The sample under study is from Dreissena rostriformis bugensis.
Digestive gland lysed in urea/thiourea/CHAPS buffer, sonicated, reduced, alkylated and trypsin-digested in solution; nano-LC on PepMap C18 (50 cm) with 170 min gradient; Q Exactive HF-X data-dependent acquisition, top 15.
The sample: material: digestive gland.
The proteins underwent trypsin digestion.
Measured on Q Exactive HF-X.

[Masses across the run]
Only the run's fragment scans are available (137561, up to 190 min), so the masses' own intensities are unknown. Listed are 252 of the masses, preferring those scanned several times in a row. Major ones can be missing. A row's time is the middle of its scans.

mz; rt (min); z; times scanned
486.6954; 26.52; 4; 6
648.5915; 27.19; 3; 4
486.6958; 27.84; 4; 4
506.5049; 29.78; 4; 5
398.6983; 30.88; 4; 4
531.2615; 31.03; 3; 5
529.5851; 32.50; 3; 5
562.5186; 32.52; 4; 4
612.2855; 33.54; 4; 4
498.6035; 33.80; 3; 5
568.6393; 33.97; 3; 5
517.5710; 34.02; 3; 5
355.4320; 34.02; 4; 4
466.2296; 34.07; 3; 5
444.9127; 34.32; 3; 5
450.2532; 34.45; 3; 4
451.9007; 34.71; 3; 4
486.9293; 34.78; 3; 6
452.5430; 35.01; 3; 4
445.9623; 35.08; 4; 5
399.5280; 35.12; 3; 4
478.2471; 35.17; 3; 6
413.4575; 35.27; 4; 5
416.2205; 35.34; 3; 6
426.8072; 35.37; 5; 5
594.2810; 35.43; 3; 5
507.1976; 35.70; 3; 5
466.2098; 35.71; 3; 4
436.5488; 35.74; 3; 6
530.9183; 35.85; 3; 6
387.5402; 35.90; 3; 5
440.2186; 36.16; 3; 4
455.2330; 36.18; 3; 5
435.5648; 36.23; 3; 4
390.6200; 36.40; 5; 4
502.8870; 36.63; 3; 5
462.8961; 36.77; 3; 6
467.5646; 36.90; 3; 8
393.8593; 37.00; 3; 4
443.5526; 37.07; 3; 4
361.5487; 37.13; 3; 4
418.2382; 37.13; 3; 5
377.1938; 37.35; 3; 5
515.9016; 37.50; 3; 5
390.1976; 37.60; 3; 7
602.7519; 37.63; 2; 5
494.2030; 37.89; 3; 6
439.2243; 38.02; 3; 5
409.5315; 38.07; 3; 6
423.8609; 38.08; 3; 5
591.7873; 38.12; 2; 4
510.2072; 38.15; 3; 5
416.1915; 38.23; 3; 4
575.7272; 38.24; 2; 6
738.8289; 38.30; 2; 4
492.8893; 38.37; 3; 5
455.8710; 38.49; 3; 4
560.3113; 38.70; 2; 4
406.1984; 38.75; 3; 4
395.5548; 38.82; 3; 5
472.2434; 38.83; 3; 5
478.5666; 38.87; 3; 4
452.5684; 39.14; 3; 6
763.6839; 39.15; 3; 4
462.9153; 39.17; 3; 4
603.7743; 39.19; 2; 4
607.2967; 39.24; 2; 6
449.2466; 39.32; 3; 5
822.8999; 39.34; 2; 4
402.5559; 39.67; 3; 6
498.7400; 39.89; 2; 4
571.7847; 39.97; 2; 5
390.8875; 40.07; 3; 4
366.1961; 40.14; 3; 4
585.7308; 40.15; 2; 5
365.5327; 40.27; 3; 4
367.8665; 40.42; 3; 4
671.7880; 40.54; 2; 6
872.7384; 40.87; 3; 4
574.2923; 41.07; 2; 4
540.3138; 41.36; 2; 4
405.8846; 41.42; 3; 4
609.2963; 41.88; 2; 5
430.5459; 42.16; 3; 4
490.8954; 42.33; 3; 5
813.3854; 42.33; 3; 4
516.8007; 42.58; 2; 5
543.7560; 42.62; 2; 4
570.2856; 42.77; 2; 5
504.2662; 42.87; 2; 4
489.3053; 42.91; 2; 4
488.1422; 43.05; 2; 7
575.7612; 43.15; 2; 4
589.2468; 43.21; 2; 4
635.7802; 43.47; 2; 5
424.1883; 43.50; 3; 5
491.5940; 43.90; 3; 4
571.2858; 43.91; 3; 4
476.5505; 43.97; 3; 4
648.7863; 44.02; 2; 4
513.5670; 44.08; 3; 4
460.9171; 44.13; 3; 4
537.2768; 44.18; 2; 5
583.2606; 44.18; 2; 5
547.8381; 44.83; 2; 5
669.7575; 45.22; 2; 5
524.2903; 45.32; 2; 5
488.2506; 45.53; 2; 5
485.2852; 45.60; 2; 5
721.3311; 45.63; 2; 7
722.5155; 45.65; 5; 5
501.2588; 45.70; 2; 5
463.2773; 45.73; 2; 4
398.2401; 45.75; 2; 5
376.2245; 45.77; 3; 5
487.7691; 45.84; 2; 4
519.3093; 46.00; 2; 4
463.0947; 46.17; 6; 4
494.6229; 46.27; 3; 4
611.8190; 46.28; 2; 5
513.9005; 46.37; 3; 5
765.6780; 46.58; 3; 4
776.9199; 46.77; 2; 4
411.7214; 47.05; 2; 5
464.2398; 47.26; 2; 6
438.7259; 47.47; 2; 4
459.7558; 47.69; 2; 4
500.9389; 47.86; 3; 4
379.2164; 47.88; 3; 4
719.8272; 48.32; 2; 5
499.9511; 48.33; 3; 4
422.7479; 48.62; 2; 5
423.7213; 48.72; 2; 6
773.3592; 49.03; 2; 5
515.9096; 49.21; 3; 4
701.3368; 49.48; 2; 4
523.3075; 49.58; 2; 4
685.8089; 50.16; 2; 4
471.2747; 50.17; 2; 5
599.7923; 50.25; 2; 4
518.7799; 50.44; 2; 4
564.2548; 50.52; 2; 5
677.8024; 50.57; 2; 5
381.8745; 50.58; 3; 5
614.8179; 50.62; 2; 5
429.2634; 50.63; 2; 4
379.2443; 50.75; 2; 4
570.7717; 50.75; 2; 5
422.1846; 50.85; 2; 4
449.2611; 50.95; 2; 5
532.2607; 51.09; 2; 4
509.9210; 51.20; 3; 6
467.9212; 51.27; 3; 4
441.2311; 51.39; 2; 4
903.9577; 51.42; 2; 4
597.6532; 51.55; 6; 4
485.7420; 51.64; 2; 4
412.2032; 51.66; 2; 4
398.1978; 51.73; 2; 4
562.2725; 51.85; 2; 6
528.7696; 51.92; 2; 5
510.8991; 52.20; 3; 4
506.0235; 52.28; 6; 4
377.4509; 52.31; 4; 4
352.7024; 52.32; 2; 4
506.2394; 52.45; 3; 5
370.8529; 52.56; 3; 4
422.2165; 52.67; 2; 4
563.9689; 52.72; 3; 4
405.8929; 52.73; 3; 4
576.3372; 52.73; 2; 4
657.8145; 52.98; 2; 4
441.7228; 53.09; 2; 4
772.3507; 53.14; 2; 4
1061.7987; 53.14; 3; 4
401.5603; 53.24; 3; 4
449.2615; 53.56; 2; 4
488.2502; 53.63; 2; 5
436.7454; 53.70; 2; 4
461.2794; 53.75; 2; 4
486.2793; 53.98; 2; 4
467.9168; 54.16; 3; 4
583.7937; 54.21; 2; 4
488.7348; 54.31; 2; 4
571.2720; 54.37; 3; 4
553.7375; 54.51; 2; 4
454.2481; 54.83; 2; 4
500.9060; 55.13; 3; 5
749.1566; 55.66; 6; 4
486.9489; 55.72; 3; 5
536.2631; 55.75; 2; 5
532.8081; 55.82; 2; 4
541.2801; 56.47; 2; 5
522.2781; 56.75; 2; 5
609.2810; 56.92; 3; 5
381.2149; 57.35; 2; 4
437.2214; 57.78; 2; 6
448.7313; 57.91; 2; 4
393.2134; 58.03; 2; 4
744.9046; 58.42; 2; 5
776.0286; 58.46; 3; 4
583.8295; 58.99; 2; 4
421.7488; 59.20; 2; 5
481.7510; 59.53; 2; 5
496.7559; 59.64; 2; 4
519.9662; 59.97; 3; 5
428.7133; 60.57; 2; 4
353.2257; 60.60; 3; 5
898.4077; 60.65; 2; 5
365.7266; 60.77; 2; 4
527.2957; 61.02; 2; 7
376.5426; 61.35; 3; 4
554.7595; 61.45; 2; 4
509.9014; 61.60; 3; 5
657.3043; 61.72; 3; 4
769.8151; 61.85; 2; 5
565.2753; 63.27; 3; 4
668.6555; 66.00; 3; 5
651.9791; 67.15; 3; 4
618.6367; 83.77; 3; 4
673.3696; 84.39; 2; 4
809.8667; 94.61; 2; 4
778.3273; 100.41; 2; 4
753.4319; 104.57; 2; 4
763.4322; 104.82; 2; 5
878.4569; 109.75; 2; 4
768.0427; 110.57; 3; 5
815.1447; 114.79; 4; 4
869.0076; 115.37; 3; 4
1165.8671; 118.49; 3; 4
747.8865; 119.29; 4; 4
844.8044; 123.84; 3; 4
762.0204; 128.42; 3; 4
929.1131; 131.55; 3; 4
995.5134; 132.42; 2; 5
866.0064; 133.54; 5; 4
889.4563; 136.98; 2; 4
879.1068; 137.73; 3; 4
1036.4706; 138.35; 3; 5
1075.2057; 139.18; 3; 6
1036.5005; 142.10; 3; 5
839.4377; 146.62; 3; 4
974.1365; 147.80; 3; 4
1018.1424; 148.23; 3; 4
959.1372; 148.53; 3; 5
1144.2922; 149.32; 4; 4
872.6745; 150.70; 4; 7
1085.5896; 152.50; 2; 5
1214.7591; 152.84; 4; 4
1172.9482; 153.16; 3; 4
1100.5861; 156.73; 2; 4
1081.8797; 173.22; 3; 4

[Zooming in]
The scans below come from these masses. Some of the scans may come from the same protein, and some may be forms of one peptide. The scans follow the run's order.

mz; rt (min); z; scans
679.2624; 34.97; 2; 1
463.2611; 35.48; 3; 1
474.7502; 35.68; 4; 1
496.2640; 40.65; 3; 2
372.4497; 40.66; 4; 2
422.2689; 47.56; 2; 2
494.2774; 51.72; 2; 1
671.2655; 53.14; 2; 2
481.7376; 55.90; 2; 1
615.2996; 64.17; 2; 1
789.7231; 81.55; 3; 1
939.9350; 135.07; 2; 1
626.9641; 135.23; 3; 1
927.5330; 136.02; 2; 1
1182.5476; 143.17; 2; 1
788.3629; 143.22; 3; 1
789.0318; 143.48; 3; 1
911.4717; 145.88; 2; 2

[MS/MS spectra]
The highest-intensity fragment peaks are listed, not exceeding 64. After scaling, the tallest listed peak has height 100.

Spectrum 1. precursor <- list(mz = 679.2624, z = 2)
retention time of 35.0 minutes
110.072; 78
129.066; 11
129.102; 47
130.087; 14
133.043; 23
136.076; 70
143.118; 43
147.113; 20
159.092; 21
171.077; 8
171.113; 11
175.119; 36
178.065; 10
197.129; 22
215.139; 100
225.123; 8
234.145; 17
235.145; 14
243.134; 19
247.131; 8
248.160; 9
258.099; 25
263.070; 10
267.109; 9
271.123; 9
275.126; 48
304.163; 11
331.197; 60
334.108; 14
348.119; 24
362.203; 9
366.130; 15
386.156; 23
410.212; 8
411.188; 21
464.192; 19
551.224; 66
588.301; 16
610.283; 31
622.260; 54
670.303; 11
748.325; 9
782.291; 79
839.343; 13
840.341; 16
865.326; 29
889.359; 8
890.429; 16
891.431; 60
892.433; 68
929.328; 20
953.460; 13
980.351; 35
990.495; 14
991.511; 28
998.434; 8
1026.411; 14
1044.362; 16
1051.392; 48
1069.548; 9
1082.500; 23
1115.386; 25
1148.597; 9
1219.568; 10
Candidate peptides:
1. EIADM[Oxidation]C[Carbamidomethyl]ASC[Carbamidomethyl]ER - 99%
Annotation: 175.119 y1; 304.163 y2; 464.192 y3; 551.224 y4; 622.260 y5; 782.291 y6; 929.328 y7; 1044.362 y8; 1115.386 y9; 243.134 b2; 865.326 y7-CH4SO; 980.351 y8-CH4SO; 1051.392 y9-CH4SO; 225.123 b2-H2O; 411.188 b4-H2O; 215.139 a2; 334.108 int ADM[Oxidation]; 133.043 imm C(cam)

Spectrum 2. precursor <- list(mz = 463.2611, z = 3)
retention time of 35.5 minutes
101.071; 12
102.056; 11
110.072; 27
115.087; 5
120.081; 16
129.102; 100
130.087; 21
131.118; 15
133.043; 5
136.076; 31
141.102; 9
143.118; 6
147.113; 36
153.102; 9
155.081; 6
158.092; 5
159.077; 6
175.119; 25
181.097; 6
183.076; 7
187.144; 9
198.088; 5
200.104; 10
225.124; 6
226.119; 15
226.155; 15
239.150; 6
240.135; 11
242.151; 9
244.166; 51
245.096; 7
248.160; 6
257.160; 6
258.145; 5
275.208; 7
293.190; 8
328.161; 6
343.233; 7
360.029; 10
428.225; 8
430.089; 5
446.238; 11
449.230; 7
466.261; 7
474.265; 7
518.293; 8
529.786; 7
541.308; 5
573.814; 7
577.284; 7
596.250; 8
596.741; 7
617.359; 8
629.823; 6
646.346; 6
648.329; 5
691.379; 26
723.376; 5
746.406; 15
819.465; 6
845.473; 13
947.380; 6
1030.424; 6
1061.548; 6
Candidate peptides:
1. LQAQQKPQAFTK - 95%
Annotation: 147.113 y1; 248.160 y2; 466.261 y4; 691.379 y6; 819.465 y7; 474.265 y8 2+; 573.814 y10 2+; 242.151 b2; 129.102 y1-H2O; 130.087 y1-NH3; 529.786 y9-NH3 2+; 225.124 b2-NH3; 328.161 int QAQ; 101.071 imm Q; 120.081 imm F

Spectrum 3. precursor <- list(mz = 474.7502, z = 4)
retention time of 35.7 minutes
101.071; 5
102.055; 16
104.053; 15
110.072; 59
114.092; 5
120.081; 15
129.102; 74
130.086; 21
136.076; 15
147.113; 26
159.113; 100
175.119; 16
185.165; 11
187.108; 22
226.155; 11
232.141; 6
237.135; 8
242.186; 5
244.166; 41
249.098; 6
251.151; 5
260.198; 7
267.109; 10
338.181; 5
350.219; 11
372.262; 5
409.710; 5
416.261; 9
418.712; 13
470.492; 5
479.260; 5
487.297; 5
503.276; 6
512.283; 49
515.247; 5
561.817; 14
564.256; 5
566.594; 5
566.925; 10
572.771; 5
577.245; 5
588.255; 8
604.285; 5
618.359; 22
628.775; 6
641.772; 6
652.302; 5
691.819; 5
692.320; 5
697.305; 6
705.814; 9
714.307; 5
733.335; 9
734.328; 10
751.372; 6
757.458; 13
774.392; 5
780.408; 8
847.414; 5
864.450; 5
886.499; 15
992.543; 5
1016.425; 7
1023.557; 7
Candidate peptides:
1. KETERQEQDEHLIIK - 90%
Annotation: 147.113 y1; 260.198 y2; 515.247 b8 2+; 572.771 b9 2+; 705.814 b11 2+; 129.102 y1-H2O; 130.086 y1-NH3; 242.186 y2-H2O; 564.256 b9-NH3 2+; 628.775 b10-NH3 2+; 697.305 b11-NH3 2+; 470.492 prec-NH3 4+; 101.071 imm Q; 102.055 imm E; 110.072 imm H

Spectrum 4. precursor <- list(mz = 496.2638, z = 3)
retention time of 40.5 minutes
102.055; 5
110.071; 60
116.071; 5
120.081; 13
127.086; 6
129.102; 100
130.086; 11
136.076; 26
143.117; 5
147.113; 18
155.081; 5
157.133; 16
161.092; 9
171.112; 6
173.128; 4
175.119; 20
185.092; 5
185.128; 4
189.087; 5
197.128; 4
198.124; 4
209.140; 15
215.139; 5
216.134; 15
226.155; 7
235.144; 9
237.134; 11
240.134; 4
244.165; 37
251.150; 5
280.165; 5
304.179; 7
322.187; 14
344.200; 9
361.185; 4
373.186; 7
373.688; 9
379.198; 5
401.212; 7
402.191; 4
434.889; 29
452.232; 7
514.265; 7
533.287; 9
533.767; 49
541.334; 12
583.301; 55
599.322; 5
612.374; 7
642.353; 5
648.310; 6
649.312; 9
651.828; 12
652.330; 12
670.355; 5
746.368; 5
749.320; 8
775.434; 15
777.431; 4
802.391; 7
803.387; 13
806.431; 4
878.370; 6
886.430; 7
Candidate peptides:
1. ALHVYSEAGRVER - 99%
Annotation: 175.119 y1; 280.165 y4 2+; 344.200 y6 2+; 452.232 y8 2+; 533.767 y9 2+; 583.301 y10 2+; 651.828 y11 2+; 434.889 y11 3+; 185.128 b2; 322.187 b3; 599.322 y5-NH3; 670.355 y6-NH3; 886.430 y8-NH3; 304.179 b3-H2O; 157.133 a2; 102.055 imm E; 110.071 imm H; 136.076 imm Y; 652.330 y11 2+ isotope

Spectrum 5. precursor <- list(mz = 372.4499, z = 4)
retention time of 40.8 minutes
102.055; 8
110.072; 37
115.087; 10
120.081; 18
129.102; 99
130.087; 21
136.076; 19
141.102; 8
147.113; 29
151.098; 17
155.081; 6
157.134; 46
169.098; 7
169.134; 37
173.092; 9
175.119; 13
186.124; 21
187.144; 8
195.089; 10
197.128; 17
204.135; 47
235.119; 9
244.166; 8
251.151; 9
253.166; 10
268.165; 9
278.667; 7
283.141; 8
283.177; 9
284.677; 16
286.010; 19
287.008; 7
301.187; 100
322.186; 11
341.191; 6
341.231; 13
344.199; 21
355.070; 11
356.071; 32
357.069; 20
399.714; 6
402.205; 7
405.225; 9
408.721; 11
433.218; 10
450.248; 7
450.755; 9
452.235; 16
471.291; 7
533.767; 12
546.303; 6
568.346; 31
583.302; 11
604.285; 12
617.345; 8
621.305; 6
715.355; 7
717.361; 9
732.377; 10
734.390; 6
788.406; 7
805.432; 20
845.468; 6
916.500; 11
The same neutral mass as scan 4, in a different charge state and at about the same time. Recurring here: that scan's b3, y1, y6 2+, y8 2+, y9 2+ and y10 2+.
Candidate peptides:
1. ALHVYSEAGRVER - 99%
Annotation: 175.119 y1; 344.199 y6 2+; 408.721 y7 2+; 452.235 y8 2+; 533.767 y9 2+; 583.302 y10 2+; 322.186 b3; 399.714 y7-H2O 2+; 157.134 a2; 102.055 imm E; 110.072 imm H; 136.076 imm Y

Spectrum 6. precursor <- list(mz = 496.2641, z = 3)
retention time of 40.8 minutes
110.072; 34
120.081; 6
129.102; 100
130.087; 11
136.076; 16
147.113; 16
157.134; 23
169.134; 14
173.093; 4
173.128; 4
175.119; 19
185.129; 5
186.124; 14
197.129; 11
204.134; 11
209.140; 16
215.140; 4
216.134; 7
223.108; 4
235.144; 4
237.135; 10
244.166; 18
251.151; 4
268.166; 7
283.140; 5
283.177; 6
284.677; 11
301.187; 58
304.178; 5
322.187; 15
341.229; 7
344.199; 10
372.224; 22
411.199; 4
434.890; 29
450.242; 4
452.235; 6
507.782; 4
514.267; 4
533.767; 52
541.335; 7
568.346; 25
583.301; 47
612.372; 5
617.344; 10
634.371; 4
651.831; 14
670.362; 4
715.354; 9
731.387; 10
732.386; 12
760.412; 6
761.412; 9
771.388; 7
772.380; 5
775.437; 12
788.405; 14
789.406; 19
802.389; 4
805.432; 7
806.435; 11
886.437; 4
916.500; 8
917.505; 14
The same neutral mass as scan 5, at another charge and at about the same time. The peaks in common include that scan's b3, y1, y6 2+, y8 2+, y9 2+ and y10 2+.
Candidate peptides:
1. ALHVYSEAGRVER - 99%
Annotation: 175.119 y1; 344.199 y6 2+; 452.235 y8 2+; 533.767 y9 2+; 583.301 y10 2+; 651.831 y11 2+; 434.890 y11 3+; 185.129 b2; 322.187 b3; 670.362 y6-NH3; 886.437 y8-NH3; 304.178 b3-H2O; 157.134 a2; 110.072 imm H; 136.076 imm Y

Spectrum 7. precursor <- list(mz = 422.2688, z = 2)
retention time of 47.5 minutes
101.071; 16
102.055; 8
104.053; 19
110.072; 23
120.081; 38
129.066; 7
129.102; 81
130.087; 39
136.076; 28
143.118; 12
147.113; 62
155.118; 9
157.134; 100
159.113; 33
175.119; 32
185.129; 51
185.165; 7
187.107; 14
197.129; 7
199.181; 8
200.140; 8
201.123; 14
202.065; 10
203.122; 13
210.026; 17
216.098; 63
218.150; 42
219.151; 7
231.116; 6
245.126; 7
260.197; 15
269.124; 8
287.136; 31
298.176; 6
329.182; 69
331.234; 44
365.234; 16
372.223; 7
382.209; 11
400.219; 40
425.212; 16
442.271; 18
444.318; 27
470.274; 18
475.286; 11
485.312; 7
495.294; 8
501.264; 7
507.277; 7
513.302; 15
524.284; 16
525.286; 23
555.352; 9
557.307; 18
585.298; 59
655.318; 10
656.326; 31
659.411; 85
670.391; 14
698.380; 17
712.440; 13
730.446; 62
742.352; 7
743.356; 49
Candidate peptides:
1. LASQIIAK - 99%
Annotation: 147.113 y1; 218.150 y2; 331.234 y3; 444.318 y4; 659.411 y6; 730.446 y7; 185.129 b2; 400.219 b4; 513.302 b5; 129.102 y1-H2O; 130.087 y1-NH3; 200.140 y2-H2O; 201.123 y2-NH3; 555.352 y5-NH3; 712.440 y7-H2O; 382.209 b4-H2O; 495.294 b5-H2O; 157.134 a2; 372.223 a4; 485.312 a5; 269.124 int ASQ-H2O; 287.136 int ASQ; 329.182 int SQI; 101.071 imm Q; 219.151 y2 isotope

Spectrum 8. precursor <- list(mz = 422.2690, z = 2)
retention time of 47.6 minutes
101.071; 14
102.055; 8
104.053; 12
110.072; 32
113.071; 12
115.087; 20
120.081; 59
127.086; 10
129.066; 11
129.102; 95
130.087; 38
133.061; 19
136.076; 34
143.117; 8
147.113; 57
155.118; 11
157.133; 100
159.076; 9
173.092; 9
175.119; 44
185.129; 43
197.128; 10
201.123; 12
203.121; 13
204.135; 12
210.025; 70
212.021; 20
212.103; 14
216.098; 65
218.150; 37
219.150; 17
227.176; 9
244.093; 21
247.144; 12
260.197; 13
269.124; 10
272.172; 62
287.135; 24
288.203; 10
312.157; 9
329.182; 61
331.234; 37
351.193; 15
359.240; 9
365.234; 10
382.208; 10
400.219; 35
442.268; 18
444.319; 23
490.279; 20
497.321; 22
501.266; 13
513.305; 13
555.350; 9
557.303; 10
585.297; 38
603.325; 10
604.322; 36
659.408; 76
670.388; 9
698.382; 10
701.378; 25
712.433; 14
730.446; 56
Same precursor as scan 7 and at about the same time. The peaks in common include that scan's b4, b5, y1, y2, y3, y4, y6 and y7.
Candidate peptides:
1. LASQIIAK - 99%
Annotation: 147.113 y1; 218.150 y2; 331.234 y3; 444.319 y4; 659.408 y6; 730.446 y7; 185.129 b2; 400.219 b4; 513.305 b5; 129.102 y1-H2O; 130.087 y1-NH3; 201.123 y2-NH3; 555.350 y5-NH3; 712.433 y7-H2O; 382.208 b4-H2O; 157.133 a2; 269.124 int ASQ-H2O; 287.135 int ASQ; 329.182 int SQI; 442.268 int SQII; 101.071 imm Q

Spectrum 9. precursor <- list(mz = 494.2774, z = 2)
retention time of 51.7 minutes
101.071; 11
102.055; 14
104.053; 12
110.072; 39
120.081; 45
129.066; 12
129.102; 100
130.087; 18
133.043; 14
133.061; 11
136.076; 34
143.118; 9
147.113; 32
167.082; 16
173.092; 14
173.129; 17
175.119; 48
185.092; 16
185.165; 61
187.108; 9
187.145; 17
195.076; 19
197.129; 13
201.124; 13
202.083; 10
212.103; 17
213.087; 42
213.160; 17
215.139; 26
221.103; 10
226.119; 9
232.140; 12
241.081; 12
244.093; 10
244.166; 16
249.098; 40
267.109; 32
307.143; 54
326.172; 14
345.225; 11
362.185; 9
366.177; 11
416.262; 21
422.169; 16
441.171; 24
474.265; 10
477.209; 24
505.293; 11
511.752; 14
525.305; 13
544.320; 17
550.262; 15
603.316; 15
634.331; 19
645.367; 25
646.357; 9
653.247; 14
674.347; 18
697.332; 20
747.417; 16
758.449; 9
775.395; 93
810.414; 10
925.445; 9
Candidate peptides:
1. VITAEEGIR - 99%
Annotation: 175.119 y1; 345.225 y3; 474.265 y4; 603.316 y5; 674.347 y6; 775.395 y7; 213.160 b2; 185.165 a2; 102.055 imm E

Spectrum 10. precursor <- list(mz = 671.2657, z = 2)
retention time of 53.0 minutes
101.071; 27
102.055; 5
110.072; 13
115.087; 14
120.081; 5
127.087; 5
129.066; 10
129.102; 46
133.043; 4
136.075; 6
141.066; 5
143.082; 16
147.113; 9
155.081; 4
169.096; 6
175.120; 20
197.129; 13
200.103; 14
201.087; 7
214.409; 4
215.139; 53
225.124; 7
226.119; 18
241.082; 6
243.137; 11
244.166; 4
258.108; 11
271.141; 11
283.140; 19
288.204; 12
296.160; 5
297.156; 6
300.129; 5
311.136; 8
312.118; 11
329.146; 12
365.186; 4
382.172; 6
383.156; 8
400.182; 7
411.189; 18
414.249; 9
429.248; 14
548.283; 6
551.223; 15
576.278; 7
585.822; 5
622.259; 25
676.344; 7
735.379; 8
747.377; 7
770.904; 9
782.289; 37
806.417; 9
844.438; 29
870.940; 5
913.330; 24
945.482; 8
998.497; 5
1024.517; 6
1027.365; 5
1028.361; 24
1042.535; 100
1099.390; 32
Relative to scan 1, this peptide measures about 15.99 Da lighter. Recurring here: scan 1's b2, y1, y4, y5 and y6. Moved by the same mass: scan 1's y7 to 913.330, y8 to 1028.361, y9 to 1099.390.
Candidate peptides:
1. EIADMC[Carbamidomethyl]ASC[Carbamidomethyl]ER - 99%
Annotation: 175.120 y1; 551.223 y4; 622.259 y5; 782.289 y6; 913.330 y7; 1028.361 y8; 1099.390 y9; 243.137 b2; 225.124 b2-H2O; 296.160 b3-H2O; 411.189 b4-H2O; 102.055 a1; 215.139 a2; 133.043 imm C(cam)

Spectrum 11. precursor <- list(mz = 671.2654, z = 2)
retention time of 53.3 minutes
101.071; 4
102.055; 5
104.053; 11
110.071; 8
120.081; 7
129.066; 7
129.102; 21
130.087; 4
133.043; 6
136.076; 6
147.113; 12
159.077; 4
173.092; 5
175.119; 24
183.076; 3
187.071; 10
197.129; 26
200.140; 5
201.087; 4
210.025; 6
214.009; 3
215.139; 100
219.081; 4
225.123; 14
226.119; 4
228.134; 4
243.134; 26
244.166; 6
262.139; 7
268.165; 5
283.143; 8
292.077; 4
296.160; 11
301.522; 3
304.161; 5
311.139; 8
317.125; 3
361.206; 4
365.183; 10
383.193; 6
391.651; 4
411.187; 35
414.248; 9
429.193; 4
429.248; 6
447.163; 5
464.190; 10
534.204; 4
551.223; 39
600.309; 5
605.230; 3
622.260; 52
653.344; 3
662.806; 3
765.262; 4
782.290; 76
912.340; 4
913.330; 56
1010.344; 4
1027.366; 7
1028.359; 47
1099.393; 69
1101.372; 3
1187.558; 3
The same precursor as scan 10 and at about the same time. The peaks in common include that scan's b2, y1, y4, y5, y6, y7, y8 and y9.
Candidate peptides:
1. EIADMC[Carbamidomethyl]ASC[Carbamidomethyl]ER - 99%
Annotation: 175.119 y1; 304.161 y2; 464.190 y3; 551.223 y4; 622.260 y5; 782.290 y6; 391.651 y6 2+; 913.330 y7; 1028.359 y8; 1099.393 y9; 243.134 b2; 429.193 b4; 447.163 y3-NH3; 605.230 y5-NH3; 765.262 y6-NH3; 1010.344 y8-H2O; 225.123 b2-H2O; 296.160 b3-H2O; 411.187 b4-H2O; 102.055 a1; 215.139 a2; 159.077 int AS; 187.071 int AD; 292.077 int MC[Carbamidomethyl]; 104.053 imm M; 133.043 imm C(cam)

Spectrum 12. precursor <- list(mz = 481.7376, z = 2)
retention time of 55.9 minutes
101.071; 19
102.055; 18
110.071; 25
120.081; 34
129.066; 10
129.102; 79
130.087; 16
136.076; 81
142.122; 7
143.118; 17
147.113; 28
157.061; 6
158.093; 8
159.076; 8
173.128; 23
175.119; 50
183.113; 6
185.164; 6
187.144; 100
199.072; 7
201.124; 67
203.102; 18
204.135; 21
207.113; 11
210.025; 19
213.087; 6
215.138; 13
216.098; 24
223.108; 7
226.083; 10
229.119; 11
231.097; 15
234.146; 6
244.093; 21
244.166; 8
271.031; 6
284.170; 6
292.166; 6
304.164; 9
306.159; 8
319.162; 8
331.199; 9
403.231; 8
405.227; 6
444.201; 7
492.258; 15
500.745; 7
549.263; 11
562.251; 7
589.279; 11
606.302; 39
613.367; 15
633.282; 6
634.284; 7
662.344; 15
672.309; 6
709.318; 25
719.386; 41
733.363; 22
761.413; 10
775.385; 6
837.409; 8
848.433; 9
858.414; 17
Candidate peptides:
1. NELSGGVMR - 95%
Annotation: 175.119 y1; 306.159 y2; 405.227 y3; 606.302 y6; 719.386 y7; 848.433 y8; 244.093 b2; 158.093 y1-NH3; 589.279 y6-NH3; 226.083 b2-H2O; 216.098 a2; 102.055 imm E

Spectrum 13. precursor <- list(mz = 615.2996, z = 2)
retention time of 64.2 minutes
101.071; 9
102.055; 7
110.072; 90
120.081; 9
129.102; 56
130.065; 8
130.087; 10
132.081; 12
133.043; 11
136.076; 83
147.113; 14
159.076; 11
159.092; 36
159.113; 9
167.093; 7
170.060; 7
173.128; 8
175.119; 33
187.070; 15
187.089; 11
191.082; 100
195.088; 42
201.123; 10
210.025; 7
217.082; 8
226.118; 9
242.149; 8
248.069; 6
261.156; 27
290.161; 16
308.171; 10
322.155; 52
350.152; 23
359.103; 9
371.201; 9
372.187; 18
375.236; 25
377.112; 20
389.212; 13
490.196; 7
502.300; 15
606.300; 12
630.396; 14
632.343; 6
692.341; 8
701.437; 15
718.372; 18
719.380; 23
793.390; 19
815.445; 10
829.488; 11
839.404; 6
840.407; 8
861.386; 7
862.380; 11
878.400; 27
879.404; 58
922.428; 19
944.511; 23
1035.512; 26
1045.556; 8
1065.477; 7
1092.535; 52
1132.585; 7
Candidate peptides:
1. HGLETMADSLR - 99%
Annotation: 175.119 y1; 375.236 y3; 692.341 y6; 793.390 y7; 922.428 y8; 1035.512 y9; 1092.535 y10; 195.088 b2; 308.171 b3; 290.161 b3-H2O; 167.093 a2; 606.300 prec-H2O 2+; 102.055 imm E; 110.072 imm H
Probably co-isolated: YWC[Carbamidomethyl]SELQNK, 2+, precursor 614.28. Ions: 147.113 y1; 261.156 y2; 350.152 b2; 389.212 y3; 502.300 y4; 718.372 y6; 878.400 y7

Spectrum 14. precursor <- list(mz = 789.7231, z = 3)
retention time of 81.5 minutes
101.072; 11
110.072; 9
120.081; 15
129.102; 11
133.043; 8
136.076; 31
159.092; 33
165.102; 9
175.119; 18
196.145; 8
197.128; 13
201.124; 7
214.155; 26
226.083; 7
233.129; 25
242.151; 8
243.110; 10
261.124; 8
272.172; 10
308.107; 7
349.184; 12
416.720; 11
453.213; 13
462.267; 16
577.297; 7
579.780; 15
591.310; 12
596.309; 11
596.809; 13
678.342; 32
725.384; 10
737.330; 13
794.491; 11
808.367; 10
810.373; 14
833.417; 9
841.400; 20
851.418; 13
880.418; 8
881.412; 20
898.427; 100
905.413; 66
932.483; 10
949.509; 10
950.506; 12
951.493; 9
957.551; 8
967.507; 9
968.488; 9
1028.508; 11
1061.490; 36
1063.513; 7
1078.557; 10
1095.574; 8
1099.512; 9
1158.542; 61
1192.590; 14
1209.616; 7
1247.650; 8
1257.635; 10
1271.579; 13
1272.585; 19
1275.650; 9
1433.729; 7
Candidate peptides:
1. QISLSHTTVQNPYGYSELSSR - 99%
Annotation: 175.119 y1; 349.184 y3; 462.267 y4; 591.310 y5; 678.342 y6; 841.400 y7; 898.427 y8; 1061.490 y9; 1158.542 y10; 579.780 y10 2+; 1272.585 y11; 851.418 y15 2+; 1063.513 y19 2+; 242.151 b2; 967.507 b9; 1095.574 b10; 1209.616 b11; 880.418 y8-H2O; 881.412 y8-NH3; 949.509 b9-H2O; 950.506 b9-NH3; 1078.557 b10-NH3; 1192.590 b11-NH3; 596.309 b11-H2O 2+; 596.809 b11-NH3 2+; 101.072 a1; 214.155 a2; 201.124 int IS; 233.129 int PY-CO; 243.110 int QN; 261.124 int PY; 110.072 imm H; 136.076 imm Y

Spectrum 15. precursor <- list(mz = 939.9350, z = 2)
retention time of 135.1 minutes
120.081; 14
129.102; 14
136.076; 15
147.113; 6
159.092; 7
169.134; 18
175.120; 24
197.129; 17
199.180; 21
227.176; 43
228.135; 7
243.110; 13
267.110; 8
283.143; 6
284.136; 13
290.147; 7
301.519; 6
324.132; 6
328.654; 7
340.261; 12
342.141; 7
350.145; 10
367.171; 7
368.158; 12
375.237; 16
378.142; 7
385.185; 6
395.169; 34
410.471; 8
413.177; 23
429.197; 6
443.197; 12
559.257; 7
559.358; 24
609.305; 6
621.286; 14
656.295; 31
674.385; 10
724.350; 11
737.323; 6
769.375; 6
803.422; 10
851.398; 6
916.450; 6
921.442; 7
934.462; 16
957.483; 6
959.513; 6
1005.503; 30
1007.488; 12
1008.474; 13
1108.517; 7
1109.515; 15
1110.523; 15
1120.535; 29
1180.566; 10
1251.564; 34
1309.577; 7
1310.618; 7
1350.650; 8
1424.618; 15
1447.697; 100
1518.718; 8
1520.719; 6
Candidate peptides:
1. GGGSTAPVMDAMEDAILSR as its M+1 isotope - 90%
Annotation: 175.120 y1; 375.237 y3; 559.358 y5; 674.385 y6; 803.422 y7; 934.462 y8; 1005.503 y9; 1120.535 y10; 1251.564 y11; 1350.650 y12; 1447.697 y13; 724.350 y13 2+; 1518.718 y14; 916.450 y8-H2O; 342.141 b5-H2O; 413.177 b6-H2O; 609.305 b8-H2O; 169.134 int PV-CO; 197.129 int PV; 199.180 int IL-CO; 227.176 int IL; 429.197 int EDAI; 443.197 int PVMD

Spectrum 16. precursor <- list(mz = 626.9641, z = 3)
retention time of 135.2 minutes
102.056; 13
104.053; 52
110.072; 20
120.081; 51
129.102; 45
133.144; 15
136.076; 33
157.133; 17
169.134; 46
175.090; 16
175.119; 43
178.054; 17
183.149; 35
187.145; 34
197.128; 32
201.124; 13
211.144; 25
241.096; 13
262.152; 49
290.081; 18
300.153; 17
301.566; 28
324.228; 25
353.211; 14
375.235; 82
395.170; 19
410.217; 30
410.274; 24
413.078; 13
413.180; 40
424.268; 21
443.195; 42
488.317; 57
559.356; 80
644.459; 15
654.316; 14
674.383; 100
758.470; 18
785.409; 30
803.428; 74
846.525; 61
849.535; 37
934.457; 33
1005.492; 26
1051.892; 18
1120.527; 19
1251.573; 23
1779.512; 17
Candidate peptides:
1. GGGSTAPVMDAMEDAILSR as its M+1 isotope - 99%
Annotation: 175.119 y1; 262.152 y2; 375.235 y3; 488.317 y4; 559.356 y5; 674.383 y6; 803.428 y7; 934.457 y8; 1005.492 y9; 1120.527 y10; 1251.573 y11; 785.409 y7-H2O; 241.096 b4-H2O; 413.180 b6-H2O; 169.134 int PV-CO; 197.128 int PV; 201.124 int LS; 300.153 int DAI; 443.195 int PVMD; 102.056 imm E; 104.053 imm M

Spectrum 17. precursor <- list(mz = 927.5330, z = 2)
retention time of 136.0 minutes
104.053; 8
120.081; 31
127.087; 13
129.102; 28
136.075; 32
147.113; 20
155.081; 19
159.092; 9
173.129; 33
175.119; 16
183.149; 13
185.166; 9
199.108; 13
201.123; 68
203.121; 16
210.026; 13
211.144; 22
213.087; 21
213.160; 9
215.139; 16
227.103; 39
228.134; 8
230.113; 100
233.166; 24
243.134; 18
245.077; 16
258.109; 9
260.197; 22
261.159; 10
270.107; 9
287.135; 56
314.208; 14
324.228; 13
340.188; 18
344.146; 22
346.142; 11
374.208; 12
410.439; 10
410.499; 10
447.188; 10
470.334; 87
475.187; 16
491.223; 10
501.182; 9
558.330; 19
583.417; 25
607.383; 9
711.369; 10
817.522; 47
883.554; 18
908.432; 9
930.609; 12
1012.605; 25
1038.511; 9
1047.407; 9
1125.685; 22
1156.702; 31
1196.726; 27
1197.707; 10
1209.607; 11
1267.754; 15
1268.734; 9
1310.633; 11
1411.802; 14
Candidate peptides:
1. TVIEGSAALENSVLPILK - 99%
Annotation: 147.113 y1; 260.197 y2; 470.334 y4; 583.417 y5; 883.554 y8; 1012.605 y9; 1125.685 y10; 1196.726 y11; 1267.754 y12; 201.123 b2; 314.208 b3; 129.102 y1-H2O; 711.369 b8-H2O; 173.129 a2; 230.113 int SAA; 287.135 int GSAA; 324.228 int LPI

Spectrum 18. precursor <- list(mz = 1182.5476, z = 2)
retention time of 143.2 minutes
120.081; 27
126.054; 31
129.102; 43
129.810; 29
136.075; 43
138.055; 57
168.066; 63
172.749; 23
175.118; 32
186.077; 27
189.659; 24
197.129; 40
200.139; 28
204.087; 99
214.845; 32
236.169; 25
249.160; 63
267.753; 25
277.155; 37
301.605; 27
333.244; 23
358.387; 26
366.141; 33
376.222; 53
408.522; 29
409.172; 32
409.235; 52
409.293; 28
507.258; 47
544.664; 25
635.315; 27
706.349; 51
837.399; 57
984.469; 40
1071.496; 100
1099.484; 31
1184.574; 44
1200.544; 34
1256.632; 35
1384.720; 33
Candidate peptides:
1. YIGTQGGGMDQAISFMAQMGTAK as its M+1 isotope - 90%
Annotation: 376.222 y4; 507.258 y5; 635.315 y6; 706.349 y7; 837.399 y8; 984.469 y9; 1071.496 y10; 1184.574 y11; 277.155 b2; 129.102 y1-H2O; 200.139 y2-H2O; 249.160 a2; 120.081 imm F; 136.075 imm Y

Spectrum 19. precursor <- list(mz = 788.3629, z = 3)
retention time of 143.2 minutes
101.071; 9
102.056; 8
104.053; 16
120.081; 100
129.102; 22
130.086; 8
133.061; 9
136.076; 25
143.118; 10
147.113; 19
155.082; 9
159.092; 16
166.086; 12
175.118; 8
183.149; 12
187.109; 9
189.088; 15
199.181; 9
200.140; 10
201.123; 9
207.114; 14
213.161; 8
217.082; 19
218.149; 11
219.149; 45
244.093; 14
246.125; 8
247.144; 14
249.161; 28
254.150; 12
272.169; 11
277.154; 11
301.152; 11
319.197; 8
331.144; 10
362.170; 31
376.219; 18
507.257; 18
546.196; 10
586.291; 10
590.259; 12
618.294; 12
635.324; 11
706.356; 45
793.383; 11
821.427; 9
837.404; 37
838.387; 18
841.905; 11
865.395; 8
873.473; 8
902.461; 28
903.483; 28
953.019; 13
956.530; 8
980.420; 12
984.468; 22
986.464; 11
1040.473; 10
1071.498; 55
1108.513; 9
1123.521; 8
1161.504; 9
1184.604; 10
Candidate peptides:
1. YIGTQGGGMDQAISFMAQMGTAK - 99%
Annotation: 147.113 y1; 218.149 y2; 319.197 y3; 376.219 y4; 507.257 y5; 635.324 y6; 706.356 y7; 837.404 y8; 984.468 y9; 1071.498 y10; 277.154 b2; 865.395 b9; 980.420 b10; 129.102 y1-H2O; 130.086 y1-NH3; 200.140 y2-H2O; 201.123 y2-NH3; 618.294 y6-NH3; 1161.504 b12-H2O; 249.161 a2; 244.093 int DQ; 331.144 int MAQ; 101.071 imm Q; 104.053 imm M; 120.081 imm F; 136.076 imm Y

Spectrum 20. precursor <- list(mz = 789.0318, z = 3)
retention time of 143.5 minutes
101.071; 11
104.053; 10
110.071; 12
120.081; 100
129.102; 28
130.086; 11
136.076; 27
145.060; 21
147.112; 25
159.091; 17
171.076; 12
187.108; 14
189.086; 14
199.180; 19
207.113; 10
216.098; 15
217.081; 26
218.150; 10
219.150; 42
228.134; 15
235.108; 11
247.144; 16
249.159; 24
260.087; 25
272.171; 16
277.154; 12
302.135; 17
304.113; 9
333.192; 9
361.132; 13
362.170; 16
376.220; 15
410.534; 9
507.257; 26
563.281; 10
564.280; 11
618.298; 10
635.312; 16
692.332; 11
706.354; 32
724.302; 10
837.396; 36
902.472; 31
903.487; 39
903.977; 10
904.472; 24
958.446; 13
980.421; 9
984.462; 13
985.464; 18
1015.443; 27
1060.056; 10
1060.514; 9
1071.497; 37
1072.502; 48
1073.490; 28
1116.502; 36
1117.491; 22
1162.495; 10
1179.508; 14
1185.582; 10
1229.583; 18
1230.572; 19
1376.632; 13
Candidate peptides:
1. YIGTQGGGMDQAISFMAQMGTAK as its M+2 isotope - 99%
Annotation: 147.112 y1; 218.150 y2; 376.220 y4; 507.257 y5; 635.312 y6; 706.354 y7; 837.396 y8; 984.462 y9; 1071.497 y10; 692.332 y13 2+; 1015.443 y20 2+; 277.154 b2; 563.281 b5; 980.421 b10; 1179.508 b12; 129.102 y1-H2O; 130.086 y1-NH3; 618.298 y6-NH3; 1162.495 b12-NH3; 249.159 a2; 101.071 imm Q; 104.053 imm M; 120.081 imm F; 136.076 imm Y; 564.280 b5 isotope; 985.464 y9 isotope; 1072.502 y10 isotope

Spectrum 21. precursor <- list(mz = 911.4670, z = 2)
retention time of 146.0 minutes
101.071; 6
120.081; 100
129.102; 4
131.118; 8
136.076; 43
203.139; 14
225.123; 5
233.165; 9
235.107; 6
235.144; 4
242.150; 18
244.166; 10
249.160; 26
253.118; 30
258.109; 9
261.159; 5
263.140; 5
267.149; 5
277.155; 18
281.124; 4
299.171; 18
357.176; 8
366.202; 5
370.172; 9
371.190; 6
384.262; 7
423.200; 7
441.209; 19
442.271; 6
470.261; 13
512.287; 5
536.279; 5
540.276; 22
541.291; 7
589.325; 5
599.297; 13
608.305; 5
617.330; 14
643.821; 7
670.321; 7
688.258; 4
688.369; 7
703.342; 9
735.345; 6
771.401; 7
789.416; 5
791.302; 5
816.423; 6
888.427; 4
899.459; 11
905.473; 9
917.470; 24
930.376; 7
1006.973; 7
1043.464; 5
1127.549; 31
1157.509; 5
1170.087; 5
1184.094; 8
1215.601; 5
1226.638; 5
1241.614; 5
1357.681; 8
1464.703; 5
Candidate peptides:
1. VGEALFATQPGSGAAVYLA - 90%
Annotation: 203.139 y2; 366.202 y3; 905.473 y10; 357.176 b4; 470.261 b5; 617.330 b6; 688.369 b7; 789.416 b8; 917.470 b9; 1215.601 b13; 1357.681 b15; 771.401 b8-H2O; 899.459 b9-H2O; 129.102 a2; 242.150 int AAV; 258.109 int GEA; 299.171 int GAAV; 370.172 int QPGS; 441.209 int PGSGAA; 101.071 imm Q; 120.081 imm F; 136.076 imm Y

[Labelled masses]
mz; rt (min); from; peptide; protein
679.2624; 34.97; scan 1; EIADM[Oxidation]C[Carbamidomethyl]ASC[Carbamidomethyl]ER; N-acetylgalactosamine kinase (A0A9D4C6E5)
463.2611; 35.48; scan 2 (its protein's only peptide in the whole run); LQAQQKPQAFTK; Solute carrier family 25 member 40 (A0A9D3YET3) (rests on one peptide)
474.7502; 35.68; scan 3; KETERQEQDEHLIIK; ER membrane protein complex subunit 4 (A0A9D4E5V7)
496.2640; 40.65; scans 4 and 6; ALHVYSEAGRVER; N-acetylgalactosamine kinase (A0A9D4C6E5)
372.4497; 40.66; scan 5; ALHVYSEAGRVER; N-acetylgalactosamine kinase (A0A9D4C6E5)
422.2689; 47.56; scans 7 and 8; LASQIIAK; N-acetylgalactosamine kinase (A0A9D4C6E5)
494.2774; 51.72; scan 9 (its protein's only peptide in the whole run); VITAEEGIR; Uncharacterized protein (A0A9D4KRM7) (rests on one peptide)
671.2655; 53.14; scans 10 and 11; EIADMC[Carbamidomethyl]ASC[Carbamidomethyl]ER; N-acetylgalactosamine kinase (A0A9D4C6E5)
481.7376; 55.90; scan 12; NELSGGVMR; Formin-binding protein 1-like (A0A9D4FR11)
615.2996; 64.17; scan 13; HGLETMADSLR; Uncharacterized protein (A0A9D4HPB0)
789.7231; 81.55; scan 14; QISLSHTTVQNPYGYSELSSR; ER membrane protein complex subunit 4 (A0A9D4E5V7)
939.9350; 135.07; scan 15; GGGSTAPVMDAMEDAILSR as its M+1 isotope; Uncharacterized protein (A0A9D4HPB0)
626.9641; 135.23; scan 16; GGGSTAPVMDAMEDAILSR as its M+1 isotope; Uncharacterized protein (A0A9D4HPB0)
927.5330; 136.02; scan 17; TVIEGSAALENSVLPILK; Formin-binding protein 1-like (A0A9D4FR11)
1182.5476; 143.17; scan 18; YIGTQGGGMDQAISFMAQMGTAK as its M+1 isotope; N-acetylgalactosamine kinase (A0A9D4C6E5)
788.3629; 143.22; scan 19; YIGTQGGGMDQAISFMAQMGTAK; N-acetylgalactosamine kinase (A0A9D4C6E5)
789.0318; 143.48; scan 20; YIGTQGGGMDQAISFMAQMGTAK as its M+2 isotope; N-acetylgalactosamine kinase (A0A9D4C6E5)
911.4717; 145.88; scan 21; VGEALFATQPGSGAAVYLA; N-acetylgalactosamine kinase (A0A9D4C6E5)

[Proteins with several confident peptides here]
- Scans 1, 4, 5, 6, 7, 8, 10, 11, 18, 19, 20 and 21: 5 peptides of N-acetylgalactosamine kinase (DPMN_060696, A0A9D4C6E5, Dreissena polymorpha). These scans cover residues 171-204, 250-257, 333-345 and 439-457 of its 457 residues.
- Scans 3 and 14: 2 peptides of ER membrane protein complex subunit 4 (DPMN_065143, A0A9D4E5V7, Dreissena polymorpha). These scans cover residues 27-62 of its 178 residues.
- Scans 12 and 17: 2 peptides of Formin-binding protein 1-like (DPMN_154553, A0A9D4FR11, Dreissena polymorpha). These scans cover residues 227-244 and 444-452 of its 578 residues.
- Scans 13, 15 and 16: 2 peptides of Uncharacterized protein (DPMN_053953, A0A9D4HPB0, Dreissena polymorpha). These scans cover residues 231-241 and 312-330 of its 383 residues.